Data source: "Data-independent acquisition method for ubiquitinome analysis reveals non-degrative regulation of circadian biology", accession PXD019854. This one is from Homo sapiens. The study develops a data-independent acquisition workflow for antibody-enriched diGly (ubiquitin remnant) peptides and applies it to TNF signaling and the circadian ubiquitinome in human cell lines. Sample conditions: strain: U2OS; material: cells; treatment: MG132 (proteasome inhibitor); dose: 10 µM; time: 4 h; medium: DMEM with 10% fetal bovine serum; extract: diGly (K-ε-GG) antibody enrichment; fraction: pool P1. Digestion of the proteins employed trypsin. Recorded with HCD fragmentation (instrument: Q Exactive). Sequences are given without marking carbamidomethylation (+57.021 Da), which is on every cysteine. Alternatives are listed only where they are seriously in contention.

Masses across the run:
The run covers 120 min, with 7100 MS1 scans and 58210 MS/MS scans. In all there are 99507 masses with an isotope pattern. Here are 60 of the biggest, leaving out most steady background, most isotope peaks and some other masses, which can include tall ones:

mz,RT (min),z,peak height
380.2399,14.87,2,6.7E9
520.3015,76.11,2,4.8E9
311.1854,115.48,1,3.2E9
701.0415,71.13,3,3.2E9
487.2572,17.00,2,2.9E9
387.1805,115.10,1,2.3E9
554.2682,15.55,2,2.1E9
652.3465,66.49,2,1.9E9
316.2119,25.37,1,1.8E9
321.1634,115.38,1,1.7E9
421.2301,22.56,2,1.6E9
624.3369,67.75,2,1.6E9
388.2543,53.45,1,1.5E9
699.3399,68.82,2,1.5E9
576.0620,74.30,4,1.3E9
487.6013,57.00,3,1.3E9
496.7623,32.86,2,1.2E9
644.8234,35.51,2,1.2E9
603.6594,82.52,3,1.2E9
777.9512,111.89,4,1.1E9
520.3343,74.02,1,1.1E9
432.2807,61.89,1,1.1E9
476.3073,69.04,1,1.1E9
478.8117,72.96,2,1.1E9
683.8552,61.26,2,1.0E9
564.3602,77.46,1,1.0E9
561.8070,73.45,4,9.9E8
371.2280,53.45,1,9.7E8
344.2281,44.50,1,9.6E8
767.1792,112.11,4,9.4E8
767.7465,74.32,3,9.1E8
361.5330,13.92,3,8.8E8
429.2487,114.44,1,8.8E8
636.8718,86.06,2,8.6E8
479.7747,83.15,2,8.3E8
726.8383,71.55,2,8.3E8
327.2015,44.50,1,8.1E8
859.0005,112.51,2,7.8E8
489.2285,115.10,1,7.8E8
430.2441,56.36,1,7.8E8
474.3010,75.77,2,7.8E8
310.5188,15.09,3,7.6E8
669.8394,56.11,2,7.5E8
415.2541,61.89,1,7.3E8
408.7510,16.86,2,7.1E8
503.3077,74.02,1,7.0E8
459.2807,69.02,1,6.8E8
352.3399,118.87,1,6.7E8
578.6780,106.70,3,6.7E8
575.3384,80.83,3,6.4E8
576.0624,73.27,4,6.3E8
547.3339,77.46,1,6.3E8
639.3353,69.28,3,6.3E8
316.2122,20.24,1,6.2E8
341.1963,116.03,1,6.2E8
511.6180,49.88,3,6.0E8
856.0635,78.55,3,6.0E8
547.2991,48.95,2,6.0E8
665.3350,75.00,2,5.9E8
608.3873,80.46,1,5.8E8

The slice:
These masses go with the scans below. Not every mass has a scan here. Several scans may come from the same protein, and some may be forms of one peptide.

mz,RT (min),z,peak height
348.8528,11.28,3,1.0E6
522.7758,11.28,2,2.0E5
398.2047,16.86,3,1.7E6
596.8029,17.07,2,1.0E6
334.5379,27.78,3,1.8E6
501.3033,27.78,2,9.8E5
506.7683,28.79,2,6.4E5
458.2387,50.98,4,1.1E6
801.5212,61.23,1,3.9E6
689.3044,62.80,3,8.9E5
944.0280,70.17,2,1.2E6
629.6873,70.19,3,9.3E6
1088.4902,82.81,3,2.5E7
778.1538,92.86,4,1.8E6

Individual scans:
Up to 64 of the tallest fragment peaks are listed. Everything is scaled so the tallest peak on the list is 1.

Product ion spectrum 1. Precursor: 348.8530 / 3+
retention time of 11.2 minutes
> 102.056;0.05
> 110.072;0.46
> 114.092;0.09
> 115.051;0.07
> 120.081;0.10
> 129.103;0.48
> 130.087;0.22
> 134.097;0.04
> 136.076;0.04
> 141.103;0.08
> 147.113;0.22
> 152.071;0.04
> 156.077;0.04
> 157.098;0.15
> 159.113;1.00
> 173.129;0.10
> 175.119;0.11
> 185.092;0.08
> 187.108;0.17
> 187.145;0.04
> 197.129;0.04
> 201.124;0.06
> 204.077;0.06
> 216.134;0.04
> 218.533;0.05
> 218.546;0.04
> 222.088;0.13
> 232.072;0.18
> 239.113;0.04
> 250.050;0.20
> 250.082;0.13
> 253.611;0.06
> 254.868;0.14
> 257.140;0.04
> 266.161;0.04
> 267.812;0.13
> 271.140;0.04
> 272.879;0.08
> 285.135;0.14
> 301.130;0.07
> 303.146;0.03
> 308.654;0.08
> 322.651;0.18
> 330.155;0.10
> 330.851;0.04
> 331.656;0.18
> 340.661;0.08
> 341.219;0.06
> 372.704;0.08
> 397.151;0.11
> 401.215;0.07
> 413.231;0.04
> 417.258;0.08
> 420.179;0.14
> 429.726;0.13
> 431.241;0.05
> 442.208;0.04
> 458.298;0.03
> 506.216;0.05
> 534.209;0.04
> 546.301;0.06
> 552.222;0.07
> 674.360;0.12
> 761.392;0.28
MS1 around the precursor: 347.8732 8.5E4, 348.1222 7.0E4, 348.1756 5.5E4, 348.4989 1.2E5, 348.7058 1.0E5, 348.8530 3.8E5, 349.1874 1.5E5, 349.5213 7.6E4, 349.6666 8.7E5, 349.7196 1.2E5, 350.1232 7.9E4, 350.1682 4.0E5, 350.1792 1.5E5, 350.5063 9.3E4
Shortlist:
1) SVPSQEK[GG]R: 0.90
Identified fragments: E immonium 102.06; a2+ 159.11; y1+ 175.12; b2+ 187.11; y2+ 417.26; y6++ 429.73; y3+ 546.30; y4+ 674.36; y5+ 761.39

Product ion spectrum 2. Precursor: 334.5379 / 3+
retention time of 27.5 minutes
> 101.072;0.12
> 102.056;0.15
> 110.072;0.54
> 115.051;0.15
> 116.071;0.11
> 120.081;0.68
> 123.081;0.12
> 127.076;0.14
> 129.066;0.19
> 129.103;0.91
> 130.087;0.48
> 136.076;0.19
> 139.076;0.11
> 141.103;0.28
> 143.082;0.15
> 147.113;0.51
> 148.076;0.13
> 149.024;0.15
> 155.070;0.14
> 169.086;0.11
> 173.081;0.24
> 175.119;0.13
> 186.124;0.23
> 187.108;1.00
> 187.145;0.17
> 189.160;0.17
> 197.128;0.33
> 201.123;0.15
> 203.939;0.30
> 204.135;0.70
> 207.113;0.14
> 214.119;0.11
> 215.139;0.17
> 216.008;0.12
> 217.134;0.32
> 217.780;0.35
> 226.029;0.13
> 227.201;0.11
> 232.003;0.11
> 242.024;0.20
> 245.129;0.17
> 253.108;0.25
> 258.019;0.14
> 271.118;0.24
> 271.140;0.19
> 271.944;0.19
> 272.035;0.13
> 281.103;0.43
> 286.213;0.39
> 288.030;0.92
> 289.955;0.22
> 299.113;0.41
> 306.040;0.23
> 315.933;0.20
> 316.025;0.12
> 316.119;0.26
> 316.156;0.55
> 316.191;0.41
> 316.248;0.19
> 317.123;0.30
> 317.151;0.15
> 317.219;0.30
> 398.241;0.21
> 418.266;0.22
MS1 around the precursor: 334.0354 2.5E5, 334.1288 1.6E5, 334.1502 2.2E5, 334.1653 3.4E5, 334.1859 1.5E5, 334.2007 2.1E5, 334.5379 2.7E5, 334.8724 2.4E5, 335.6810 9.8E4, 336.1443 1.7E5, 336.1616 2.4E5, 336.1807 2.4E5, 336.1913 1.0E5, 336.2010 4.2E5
Shortlist:
1) IK[GG]EVTLGK: 0.99
Identified fragments: E immonium 102.06; y1-H2O+ 129.10; y1-NH3+ 130.09; y1+ 147.11; y2-H2O+ 186.12; y2-NH3+ 187.11; y4-NH3++ 201.12; y2+ 204.14; y3+ 317.22; y4+ 418.27

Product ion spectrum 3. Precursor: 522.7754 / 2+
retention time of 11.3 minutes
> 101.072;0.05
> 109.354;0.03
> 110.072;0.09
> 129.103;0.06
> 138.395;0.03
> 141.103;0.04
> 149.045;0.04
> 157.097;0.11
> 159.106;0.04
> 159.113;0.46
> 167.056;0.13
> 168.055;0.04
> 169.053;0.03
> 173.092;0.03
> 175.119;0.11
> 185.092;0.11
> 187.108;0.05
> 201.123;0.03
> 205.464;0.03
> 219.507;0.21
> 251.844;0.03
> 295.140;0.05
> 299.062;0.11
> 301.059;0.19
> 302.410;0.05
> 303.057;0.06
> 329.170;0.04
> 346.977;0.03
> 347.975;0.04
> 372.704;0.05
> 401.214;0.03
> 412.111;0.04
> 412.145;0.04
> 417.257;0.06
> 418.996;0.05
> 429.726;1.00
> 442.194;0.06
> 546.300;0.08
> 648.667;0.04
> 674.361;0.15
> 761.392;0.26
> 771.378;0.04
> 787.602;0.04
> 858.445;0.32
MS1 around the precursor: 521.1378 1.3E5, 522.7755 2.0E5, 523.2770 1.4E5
Same neutral mass as scan 1, in a different charge state and at about the same time. Shared peaks include that scan's b2+, y1+, y2+, y3+, y4+, y5+ and y6++.
Shortlist:
1) SVPSQEK[GG]R: 0.95
Identified fragments: Q immonium 101.07; int(PS-CO) 157.10; a2+ 159.11; y1+ 175.12; int(PS) 185.09; b2+ 187.11; y4-NH3++ 329.17; y2+ 417.26; y6++ 429.73; int(PSQE) 442.19; y3+ 546.30; y4+ 674.36; y5+ 761.39; y6+ 858.45

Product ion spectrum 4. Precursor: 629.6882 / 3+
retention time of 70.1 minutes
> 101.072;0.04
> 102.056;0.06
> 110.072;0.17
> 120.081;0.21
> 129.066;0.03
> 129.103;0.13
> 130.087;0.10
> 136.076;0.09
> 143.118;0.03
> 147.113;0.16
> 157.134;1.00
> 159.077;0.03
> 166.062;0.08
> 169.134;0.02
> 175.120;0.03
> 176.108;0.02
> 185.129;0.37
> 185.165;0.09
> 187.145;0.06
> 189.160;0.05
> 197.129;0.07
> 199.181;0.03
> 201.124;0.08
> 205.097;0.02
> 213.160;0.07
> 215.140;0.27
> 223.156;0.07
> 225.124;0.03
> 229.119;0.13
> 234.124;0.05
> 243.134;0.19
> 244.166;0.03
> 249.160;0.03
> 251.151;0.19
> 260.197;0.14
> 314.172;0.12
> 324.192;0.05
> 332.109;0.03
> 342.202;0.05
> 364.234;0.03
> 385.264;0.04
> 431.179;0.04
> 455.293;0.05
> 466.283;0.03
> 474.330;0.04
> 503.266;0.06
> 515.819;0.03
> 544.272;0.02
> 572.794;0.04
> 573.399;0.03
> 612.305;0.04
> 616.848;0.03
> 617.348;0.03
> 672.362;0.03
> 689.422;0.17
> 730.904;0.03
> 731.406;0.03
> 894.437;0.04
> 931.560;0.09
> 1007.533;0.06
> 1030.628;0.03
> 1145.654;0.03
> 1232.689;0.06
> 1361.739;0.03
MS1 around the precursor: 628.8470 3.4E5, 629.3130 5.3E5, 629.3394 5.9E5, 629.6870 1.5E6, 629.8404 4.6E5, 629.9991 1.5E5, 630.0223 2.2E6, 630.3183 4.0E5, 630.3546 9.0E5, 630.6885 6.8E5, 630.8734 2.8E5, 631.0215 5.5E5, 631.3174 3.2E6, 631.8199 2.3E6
Shortlist:
1) AIEIVESDVK[GG]SQTILK: 0.99
Identified fragments: Q immonium 101.07; E immonium 102.06; y1-H2O+ 129.10; y1-NH3+ 130.09; y1+ 147.11; a2+ 157.13; b2+ 185.13; int(IV-CO) 185.17; y3++ 187.15; int(TI-H2O) 197.13; int(VE-CO) 201.12; int(IV) 213.16; int(TI) 215.14; int(IE-H2O) 225.12; int(VE) 229.12; int(IE) 243.13; y2+ 260.20; b3+ 314.17; int(EIV-H2O) 324.19; int(ESD) 332.11; int(EIV) 342.20; int(VESD) 431.18; y7++ 466.28; y4+ 474.33; y8++ 515.82; int(SDVK[GG]) 544.27; y10++ 616.85; y10++ isotope 617.35; y11-H2O++ 672.36; y6+ 689.42; y12++ 730.90; y12++ isotope 731.41; y7+ 931.56; y8+ 1030.63; y9+ 1145.65; y10+ 1232.69; y11+ 1361.74

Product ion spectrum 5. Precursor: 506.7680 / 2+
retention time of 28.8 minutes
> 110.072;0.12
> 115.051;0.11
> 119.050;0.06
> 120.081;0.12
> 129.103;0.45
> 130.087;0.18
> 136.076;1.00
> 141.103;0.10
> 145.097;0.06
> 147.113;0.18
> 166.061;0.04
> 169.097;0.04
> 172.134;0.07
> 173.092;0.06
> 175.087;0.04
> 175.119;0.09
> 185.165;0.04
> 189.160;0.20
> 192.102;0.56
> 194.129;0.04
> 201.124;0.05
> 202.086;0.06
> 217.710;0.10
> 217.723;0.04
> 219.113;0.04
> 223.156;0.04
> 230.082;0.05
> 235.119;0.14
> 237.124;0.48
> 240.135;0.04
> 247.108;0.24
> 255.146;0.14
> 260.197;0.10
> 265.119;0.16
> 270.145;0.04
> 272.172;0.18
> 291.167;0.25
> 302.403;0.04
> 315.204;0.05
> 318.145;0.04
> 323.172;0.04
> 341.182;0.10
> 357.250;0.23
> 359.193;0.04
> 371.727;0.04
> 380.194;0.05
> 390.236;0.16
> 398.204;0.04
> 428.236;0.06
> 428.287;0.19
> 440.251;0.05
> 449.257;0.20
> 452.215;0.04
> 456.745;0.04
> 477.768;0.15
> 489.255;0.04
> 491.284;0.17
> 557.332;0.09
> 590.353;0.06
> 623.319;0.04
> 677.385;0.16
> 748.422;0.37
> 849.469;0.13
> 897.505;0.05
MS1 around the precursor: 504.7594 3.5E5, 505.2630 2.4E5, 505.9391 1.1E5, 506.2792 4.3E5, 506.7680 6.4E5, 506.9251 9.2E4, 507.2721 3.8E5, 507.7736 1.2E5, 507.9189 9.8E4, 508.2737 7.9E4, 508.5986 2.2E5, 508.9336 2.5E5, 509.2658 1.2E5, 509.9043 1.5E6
Shortlist:
1) YTASVTVGSK: 0.99
Identified fragments: y1-H2O+ 129.10; y1-NH3+ 130.09; Y immonium 136.08; int(TA-CO) 145.10; y1+ 147.11; int(TA) 173.09; int(VT) 201.12; a2+ 237.12; b2-H2O+ 247.11; b2+ 265.12; y3+ 291.17; b3-H2O+ 318.15; int(TASV) 359.19; y4+ 390.24; y5+ 491.28; y6+ 590.35; y7+ 677.39; y8+ 748.42; y9+ 849.47

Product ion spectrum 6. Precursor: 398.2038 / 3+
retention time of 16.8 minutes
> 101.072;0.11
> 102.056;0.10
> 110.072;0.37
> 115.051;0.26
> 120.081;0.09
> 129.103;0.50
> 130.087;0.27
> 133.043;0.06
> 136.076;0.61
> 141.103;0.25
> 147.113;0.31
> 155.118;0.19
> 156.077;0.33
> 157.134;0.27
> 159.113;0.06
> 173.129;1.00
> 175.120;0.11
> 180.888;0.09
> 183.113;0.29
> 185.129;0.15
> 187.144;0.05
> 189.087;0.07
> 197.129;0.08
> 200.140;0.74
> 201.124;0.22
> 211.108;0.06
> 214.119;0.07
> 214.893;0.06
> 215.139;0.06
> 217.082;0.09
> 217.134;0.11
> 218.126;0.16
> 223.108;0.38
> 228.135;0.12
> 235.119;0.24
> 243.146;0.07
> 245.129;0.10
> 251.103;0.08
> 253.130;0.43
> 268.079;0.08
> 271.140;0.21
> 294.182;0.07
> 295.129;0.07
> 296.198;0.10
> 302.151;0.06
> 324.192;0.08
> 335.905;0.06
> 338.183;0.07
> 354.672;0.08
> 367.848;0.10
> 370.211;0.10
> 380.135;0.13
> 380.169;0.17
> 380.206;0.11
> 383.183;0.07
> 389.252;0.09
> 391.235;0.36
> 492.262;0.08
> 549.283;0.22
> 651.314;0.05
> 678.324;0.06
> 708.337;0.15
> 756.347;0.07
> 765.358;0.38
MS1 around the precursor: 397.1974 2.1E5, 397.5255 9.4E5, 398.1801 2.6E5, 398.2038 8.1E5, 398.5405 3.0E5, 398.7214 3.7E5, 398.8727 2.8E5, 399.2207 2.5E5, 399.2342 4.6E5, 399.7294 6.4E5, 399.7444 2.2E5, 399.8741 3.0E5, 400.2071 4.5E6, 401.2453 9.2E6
Shortlist:
1) NLTVSECK[GG]K: 0.99
Identified fragments: E immonium 102.06; y1-H2O+ 129.10; y1-NH3+ 130.09; C(cam) immonium 133.04; y1+ 147.11; a2+ 200.14; b2-NH3+ 211.11; b2+ 228.14; y5++ 383.18; y2+ 389.25; y3+ 549.28; y4+ 678.32; y5+ 765.36

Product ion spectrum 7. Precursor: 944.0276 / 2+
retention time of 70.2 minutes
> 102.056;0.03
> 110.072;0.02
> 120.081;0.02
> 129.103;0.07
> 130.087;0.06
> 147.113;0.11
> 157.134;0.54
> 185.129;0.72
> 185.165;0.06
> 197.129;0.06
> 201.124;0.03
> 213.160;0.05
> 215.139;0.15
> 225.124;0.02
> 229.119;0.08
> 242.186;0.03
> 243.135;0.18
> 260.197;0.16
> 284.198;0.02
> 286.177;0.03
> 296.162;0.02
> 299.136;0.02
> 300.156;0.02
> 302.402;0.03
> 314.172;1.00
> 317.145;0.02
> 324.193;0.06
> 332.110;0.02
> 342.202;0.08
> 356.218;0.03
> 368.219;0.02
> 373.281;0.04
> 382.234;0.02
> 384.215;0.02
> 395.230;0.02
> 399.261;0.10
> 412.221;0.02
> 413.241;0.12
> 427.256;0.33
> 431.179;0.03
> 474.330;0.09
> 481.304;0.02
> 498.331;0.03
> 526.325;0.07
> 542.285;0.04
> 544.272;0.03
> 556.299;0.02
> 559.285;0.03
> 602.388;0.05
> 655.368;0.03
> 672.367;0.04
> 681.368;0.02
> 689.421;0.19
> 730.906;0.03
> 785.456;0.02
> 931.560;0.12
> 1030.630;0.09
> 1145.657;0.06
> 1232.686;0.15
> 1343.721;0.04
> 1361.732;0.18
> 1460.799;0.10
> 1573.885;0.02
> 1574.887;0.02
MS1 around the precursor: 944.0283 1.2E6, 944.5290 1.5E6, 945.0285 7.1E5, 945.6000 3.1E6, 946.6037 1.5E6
Same neutral mass as scan 4, in a different charge state and at about the same time. Shared peaks include scan 4's y4+, y6+, y7+, y8+, y9+, y10+, y11+ and y12++.
Shortlist:
1) AIEIVESDVK[GG]SQTILK: 0.99
Identified fragments: E immonium 102.06; y1-H2O+ 129.10; y1-NH3+ 130.09; y1+ 147.11; a2+ 157.13; b2+ 185.13; int(IV-CO) 185.17; int(TI-H2O) 197.13; int(VE-CO) 201.12; int(IV) 213.16; int(TI) 215.14; int(IE-H2O) 225.12; int(VE) 229.12; y2-H2O+ 242.19; int(IE) 243.14; y2+ 260.20; a3+ 286.18; b3-H2O+ 296.16; int(SQT-H2O) 299.14; b3+ 314.17; int(SQT) 317.15; int(EIV-H2O) 324.19; int(ESD) 332.11; int(EIV) 342.20; int(IEI) 356.22; y3+ 373.28; a4+ 399.26; b4+ 427.26; int(VESD) 431.18; y4+ 474.33; a5+ 498.33; b5+ 526.33; int(SDVK[GG]) 544.27; int(K[GG]SQT) 559.29; y5+ 602.39; b6+ 655.37; y11-H2O++ 672.37; y11++ 681.37; y6+ 689.42; y12++ 730.91; y7+ 931.56; y8+ 1030.63; y9+ 1145.66; y10+ 1232.69; y11-H2O+ 1343.72; y11+ 1361.73; y12+ 1460.80; y13+ 1573.89; y13+ isotope 1574.89

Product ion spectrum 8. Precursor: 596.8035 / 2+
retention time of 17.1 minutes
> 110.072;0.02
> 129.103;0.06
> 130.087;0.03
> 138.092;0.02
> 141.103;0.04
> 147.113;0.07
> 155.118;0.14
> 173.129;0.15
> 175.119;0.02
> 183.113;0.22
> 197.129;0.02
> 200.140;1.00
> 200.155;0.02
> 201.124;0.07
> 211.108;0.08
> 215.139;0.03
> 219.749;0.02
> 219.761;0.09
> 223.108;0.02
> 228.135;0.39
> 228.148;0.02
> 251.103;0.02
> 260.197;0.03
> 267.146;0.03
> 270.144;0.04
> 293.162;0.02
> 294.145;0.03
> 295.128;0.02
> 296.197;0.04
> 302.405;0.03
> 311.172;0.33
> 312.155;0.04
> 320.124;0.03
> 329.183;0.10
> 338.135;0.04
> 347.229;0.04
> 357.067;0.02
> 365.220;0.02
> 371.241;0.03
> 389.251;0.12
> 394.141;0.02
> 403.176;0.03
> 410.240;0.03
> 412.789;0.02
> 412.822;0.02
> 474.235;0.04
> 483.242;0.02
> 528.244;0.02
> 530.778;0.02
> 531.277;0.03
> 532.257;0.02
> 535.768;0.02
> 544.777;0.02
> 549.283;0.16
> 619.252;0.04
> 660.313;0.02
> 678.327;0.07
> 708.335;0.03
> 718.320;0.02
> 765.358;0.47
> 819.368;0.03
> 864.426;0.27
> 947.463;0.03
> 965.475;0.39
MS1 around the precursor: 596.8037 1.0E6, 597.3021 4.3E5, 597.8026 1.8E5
Same neutral mass as scan 6, at another charge and at about the same time. Shared peaks include scan 6's b2+, y1+, y2+, y3+, y4+ and y5+.
Shortlist:
1) NLTVSECK[GG]K: 0.99
Identified fragments: y1-H2O+ 129.10; y1-NH3+ 130.09; y1+ 147.11; int(TV-CO) 173.13; int(TV-H2O) 183.11; int(LT-H2O) 197.13; a2+ 200.14; int(TV) 201.12; b2-NH3+ 211.11; int(LT) 215.14; b2+ 228.14; b3-H2O+ 311.17; b3-NH3+ 312.16; b3+ 329.18; y2-H2O+ 371.24; y2+ 389.25; int(CK[GG]) 403.18; b4-H2O+ 410.24; y7-H2O++ 474.24; y7++ 483.24; y8-H2O++ 530.78; y8-H2O++ isotope 531.28; y3-NH3+ 532.26; y3+ 549.28; int(SECK[GG]) 619.25; y4-H2O+ 660.31; y4+ 678.33; y5+ 765.36; y6+ 864.43; y7-H2O+ 947.46; y7+ 965.48

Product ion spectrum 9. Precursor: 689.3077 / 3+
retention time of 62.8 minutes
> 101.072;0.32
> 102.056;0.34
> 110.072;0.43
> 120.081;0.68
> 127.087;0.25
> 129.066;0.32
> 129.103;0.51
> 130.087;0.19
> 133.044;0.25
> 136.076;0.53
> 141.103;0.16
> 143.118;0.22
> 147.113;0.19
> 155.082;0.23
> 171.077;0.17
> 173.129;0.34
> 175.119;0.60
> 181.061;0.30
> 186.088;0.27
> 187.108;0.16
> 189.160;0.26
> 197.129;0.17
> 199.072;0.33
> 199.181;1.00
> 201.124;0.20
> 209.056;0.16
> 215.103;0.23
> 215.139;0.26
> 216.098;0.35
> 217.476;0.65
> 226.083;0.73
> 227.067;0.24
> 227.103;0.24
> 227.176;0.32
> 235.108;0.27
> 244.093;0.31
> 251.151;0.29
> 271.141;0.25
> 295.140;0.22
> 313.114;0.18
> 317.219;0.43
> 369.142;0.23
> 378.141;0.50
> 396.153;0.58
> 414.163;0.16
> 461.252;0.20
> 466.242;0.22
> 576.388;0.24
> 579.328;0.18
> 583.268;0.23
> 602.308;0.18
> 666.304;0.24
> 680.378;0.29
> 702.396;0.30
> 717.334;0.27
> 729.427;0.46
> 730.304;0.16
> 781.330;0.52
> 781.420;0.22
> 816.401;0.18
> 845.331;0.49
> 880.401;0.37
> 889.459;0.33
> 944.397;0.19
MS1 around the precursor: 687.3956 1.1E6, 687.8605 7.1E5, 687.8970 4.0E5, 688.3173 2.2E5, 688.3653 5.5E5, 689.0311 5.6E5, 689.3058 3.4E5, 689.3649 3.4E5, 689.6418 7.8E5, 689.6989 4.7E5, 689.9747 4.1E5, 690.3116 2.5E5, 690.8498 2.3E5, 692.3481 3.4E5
Shortlist:
1) ENSTVDFSK[GG]VDM[Oxidation]NFM[Oxidation]R: 0.90
Identified fragments: a1+ 102.06; F immonium 120.08; y1+ 175.12; a2+ 216.10; b2-H2O+ 226.08; b2-NH3+ 227.07; b2+ 244.09; b3-H2O+ 313.11; b4-H2O+ 414.16; y4+ 583.27; y5-CH4SO+ 666.30; y5+ 730.30; y6-CH4SO+ 781.33; y6+ 845.33; y7-CH4SO+ 880.40; y7+ 944.40

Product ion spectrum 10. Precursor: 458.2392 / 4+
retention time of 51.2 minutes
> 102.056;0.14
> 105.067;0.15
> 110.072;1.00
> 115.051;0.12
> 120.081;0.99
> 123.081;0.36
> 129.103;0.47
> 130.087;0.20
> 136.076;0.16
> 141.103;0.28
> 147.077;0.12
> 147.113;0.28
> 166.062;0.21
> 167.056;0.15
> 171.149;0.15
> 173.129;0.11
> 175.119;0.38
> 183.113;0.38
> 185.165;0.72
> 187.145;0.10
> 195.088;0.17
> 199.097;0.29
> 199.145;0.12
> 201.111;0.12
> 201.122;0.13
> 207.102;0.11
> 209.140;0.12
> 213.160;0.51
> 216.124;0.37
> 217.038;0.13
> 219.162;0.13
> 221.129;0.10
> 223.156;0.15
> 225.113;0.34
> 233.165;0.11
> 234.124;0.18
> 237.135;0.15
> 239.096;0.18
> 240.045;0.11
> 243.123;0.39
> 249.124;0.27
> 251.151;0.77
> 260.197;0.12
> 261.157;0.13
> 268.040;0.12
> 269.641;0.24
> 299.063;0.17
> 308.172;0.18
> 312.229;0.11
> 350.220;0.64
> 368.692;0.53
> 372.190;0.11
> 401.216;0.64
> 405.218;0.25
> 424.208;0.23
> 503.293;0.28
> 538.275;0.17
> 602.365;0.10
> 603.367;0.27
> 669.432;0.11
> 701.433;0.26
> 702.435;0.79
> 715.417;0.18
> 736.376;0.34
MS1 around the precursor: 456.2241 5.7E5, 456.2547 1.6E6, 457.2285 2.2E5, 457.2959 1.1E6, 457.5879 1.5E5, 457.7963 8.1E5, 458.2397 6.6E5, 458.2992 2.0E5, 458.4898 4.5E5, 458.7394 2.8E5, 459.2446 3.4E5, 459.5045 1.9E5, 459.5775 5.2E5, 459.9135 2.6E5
Shortlist:
1) LHVPEK[GG]FEPTHPER: 0.90
Identified fragments: E immonium 102.06; H immonium 110.07; F immonium 120.08; y1+ 175.12; y3++ 201.11; a2+ 223.16; b2+ 251.15; y4++ 269.64; b3+ 350.22; y6++ 368.69; y3+ 401.22; y7-H2O++ 424.21; y4+ 538.28; y6+ 736.38

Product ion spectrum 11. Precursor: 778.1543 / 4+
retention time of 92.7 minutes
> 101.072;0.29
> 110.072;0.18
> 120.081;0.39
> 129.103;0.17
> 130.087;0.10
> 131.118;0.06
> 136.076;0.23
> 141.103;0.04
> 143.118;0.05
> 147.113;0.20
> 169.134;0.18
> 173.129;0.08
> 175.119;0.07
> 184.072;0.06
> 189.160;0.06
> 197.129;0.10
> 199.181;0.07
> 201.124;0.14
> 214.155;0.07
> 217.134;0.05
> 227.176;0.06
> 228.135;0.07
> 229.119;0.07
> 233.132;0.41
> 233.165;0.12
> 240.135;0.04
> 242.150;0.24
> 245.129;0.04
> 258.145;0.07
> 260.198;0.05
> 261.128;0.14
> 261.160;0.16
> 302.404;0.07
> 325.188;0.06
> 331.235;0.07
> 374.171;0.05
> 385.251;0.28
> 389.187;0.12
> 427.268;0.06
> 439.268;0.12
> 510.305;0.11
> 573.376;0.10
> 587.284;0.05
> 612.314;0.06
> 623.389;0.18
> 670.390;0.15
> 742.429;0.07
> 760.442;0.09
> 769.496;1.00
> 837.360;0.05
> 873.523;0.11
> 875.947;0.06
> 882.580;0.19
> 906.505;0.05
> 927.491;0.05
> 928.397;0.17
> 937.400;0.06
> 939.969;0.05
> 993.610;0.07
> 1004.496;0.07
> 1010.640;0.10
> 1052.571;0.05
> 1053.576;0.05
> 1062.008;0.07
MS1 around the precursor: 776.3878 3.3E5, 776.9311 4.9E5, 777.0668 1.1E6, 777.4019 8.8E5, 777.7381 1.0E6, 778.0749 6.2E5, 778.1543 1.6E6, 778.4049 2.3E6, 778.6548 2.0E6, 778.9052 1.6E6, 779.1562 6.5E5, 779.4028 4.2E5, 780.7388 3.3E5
Shortlist:
1) M[Oxidation]LQDDDDTVHLPFEGGSLLQIPVK[GG]ALK: 0.90
Identified fragments: Q immonium 101.07; H immonium 110.07; F immonium 120.08; y1-H2O+ 129.10; y1-NH3+ 130.09; y1+ 147.11; int(TV-CO) 173.13; b2-CH4SO+ 197.13; int(LL-CO) 199.18; int(TV) 201.12; int(LQ-CO) 214.16; int(PF-CO) 217.13; int(LL) 227.18; a2+ 233.13; int(GSL-H2O) 240.14; int(LQ) 242.15; int(PF) 245.13; int(GSL) 258.15; y2+ 260.20; b2+ 261.13; b3-CH4SO+ 325.19; y3+ 331.24; int(PFE) 374.17; y6++ 385.25; b3+ 389.19; int(K[GG]AL) 427.27; int(PVK[GG]) 439.27; int(PVK[GG]A) 510.31; y4+ 573.38; int(PVK[GG]AL) 623.39; y6+ 769.50; y7+ 882.58; b17-H2O++ 928.40; b17++ 937.40; y8-NH3+ 993.61; y8+ 1010.64

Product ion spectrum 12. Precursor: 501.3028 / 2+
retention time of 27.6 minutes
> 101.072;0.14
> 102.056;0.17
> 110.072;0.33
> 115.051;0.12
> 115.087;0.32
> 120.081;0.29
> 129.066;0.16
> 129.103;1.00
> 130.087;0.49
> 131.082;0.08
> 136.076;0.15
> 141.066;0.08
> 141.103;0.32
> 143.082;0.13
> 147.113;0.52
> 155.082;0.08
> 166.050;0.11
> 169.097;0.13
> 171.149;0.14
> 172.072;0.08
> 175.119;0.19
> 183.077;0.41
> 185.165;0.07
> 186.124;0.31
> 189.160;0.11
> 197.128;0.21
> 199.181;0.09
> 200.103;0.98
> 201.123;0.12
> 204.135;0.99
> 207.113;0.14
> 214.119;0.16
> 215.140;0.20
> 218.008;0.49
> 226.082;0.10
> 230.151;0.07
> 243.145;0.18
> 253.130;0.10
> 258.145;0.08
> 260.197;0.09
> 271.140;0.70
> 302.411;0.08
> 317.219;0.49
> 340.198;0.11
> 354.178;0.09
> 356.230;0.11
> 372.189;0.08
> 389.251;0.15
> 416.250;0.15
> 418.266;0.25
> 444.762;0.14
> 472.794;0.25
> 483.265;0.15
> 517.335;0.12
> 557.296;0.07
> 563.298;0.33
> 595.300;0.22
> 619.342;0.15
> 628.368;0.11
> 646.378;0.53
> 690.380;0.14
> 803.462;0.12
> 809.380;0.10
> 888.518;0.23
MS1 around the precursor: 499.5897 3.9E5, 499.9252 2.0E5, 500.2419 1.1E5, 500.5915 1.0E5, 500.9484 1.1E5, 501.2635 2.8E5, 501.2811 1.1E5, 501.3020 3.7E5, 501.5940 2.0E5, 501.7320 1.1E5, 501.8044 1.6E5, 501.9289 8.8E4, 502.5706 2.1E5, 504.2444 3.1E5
Same neutral mass as scan 2, at another charge and at about the same time. The peaks in common include scan 2's y1+, y2+, y3+ and y4+.
Shortlist:
1) IK[GG]EVTLGK: 0.99
Identified fragments: E immonium 102.06; y1-H2O+ 129.10; y1-NH3+ 130.09; y1+ 147.11; y2-H2O+ 186.12; y4-NH3++ 201.12; y2+ 204.14; y3+ 317.22; b2+ 356.23; y4+ 418.27; y7++ 444.76; y5+ 517.34; y6-H2O+ 628.37; y6+ 646.38; y7+ 888.52

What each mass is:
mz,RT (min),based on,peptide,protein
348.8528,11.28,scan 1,SVPSQEK[GG]R,SLC4A7
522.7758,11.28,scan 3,SVPSQEK[GG]R,SLC4A7
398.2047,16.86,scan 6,NLTVSECK[GG]K,SLC4A7
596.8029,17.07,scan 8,NLTVSECK[GG]K,SLC4A7
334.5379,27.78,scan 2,IK[GG]EVTLGK,CDC6
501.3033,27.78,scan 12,IK[GG]EVTLGK,CDC6
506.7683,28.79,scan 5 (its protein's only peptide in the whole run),YTASVTVGSK,RHOF (rests on one peptide)
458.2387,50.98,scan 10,LHVPEK[GG]FEPTHPER,SLC4A7
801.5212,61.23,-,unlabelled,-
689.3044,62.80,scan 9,ENSTVDFSK[GG]VDM[Oxidation]NFM[Oxidation]R,SLC4A7
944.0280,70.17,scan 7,AIEIVESDVK[GG]SQTILK,CDC6
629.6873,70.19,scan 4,AIEIVESDVK[GG]SQTILK,CDC6
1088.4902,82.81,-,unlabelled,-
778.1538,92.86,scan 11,M[Oxidation]LQDDDDTVHLPFEGGSLLQIPVK[GG]ALK,SLC4A7

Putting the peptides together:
- Scans 1, 3, 6, 8, 9, 10 and 11: 5 peptides of Sodium bicarbonate cotransporter 3 (SLC4A7, Q9Y6M7). These scans cover residues 405-420, 540-547, 796-804, 885-898 and 1160-1186 of its 1214 residues.
- Scans 2, 4, 7 and 12: 2 peptides of Cell division control protein 6 homolog (CDC6, Q99741). These scans cover residues 397-412 and 477-484 of its 560 residues.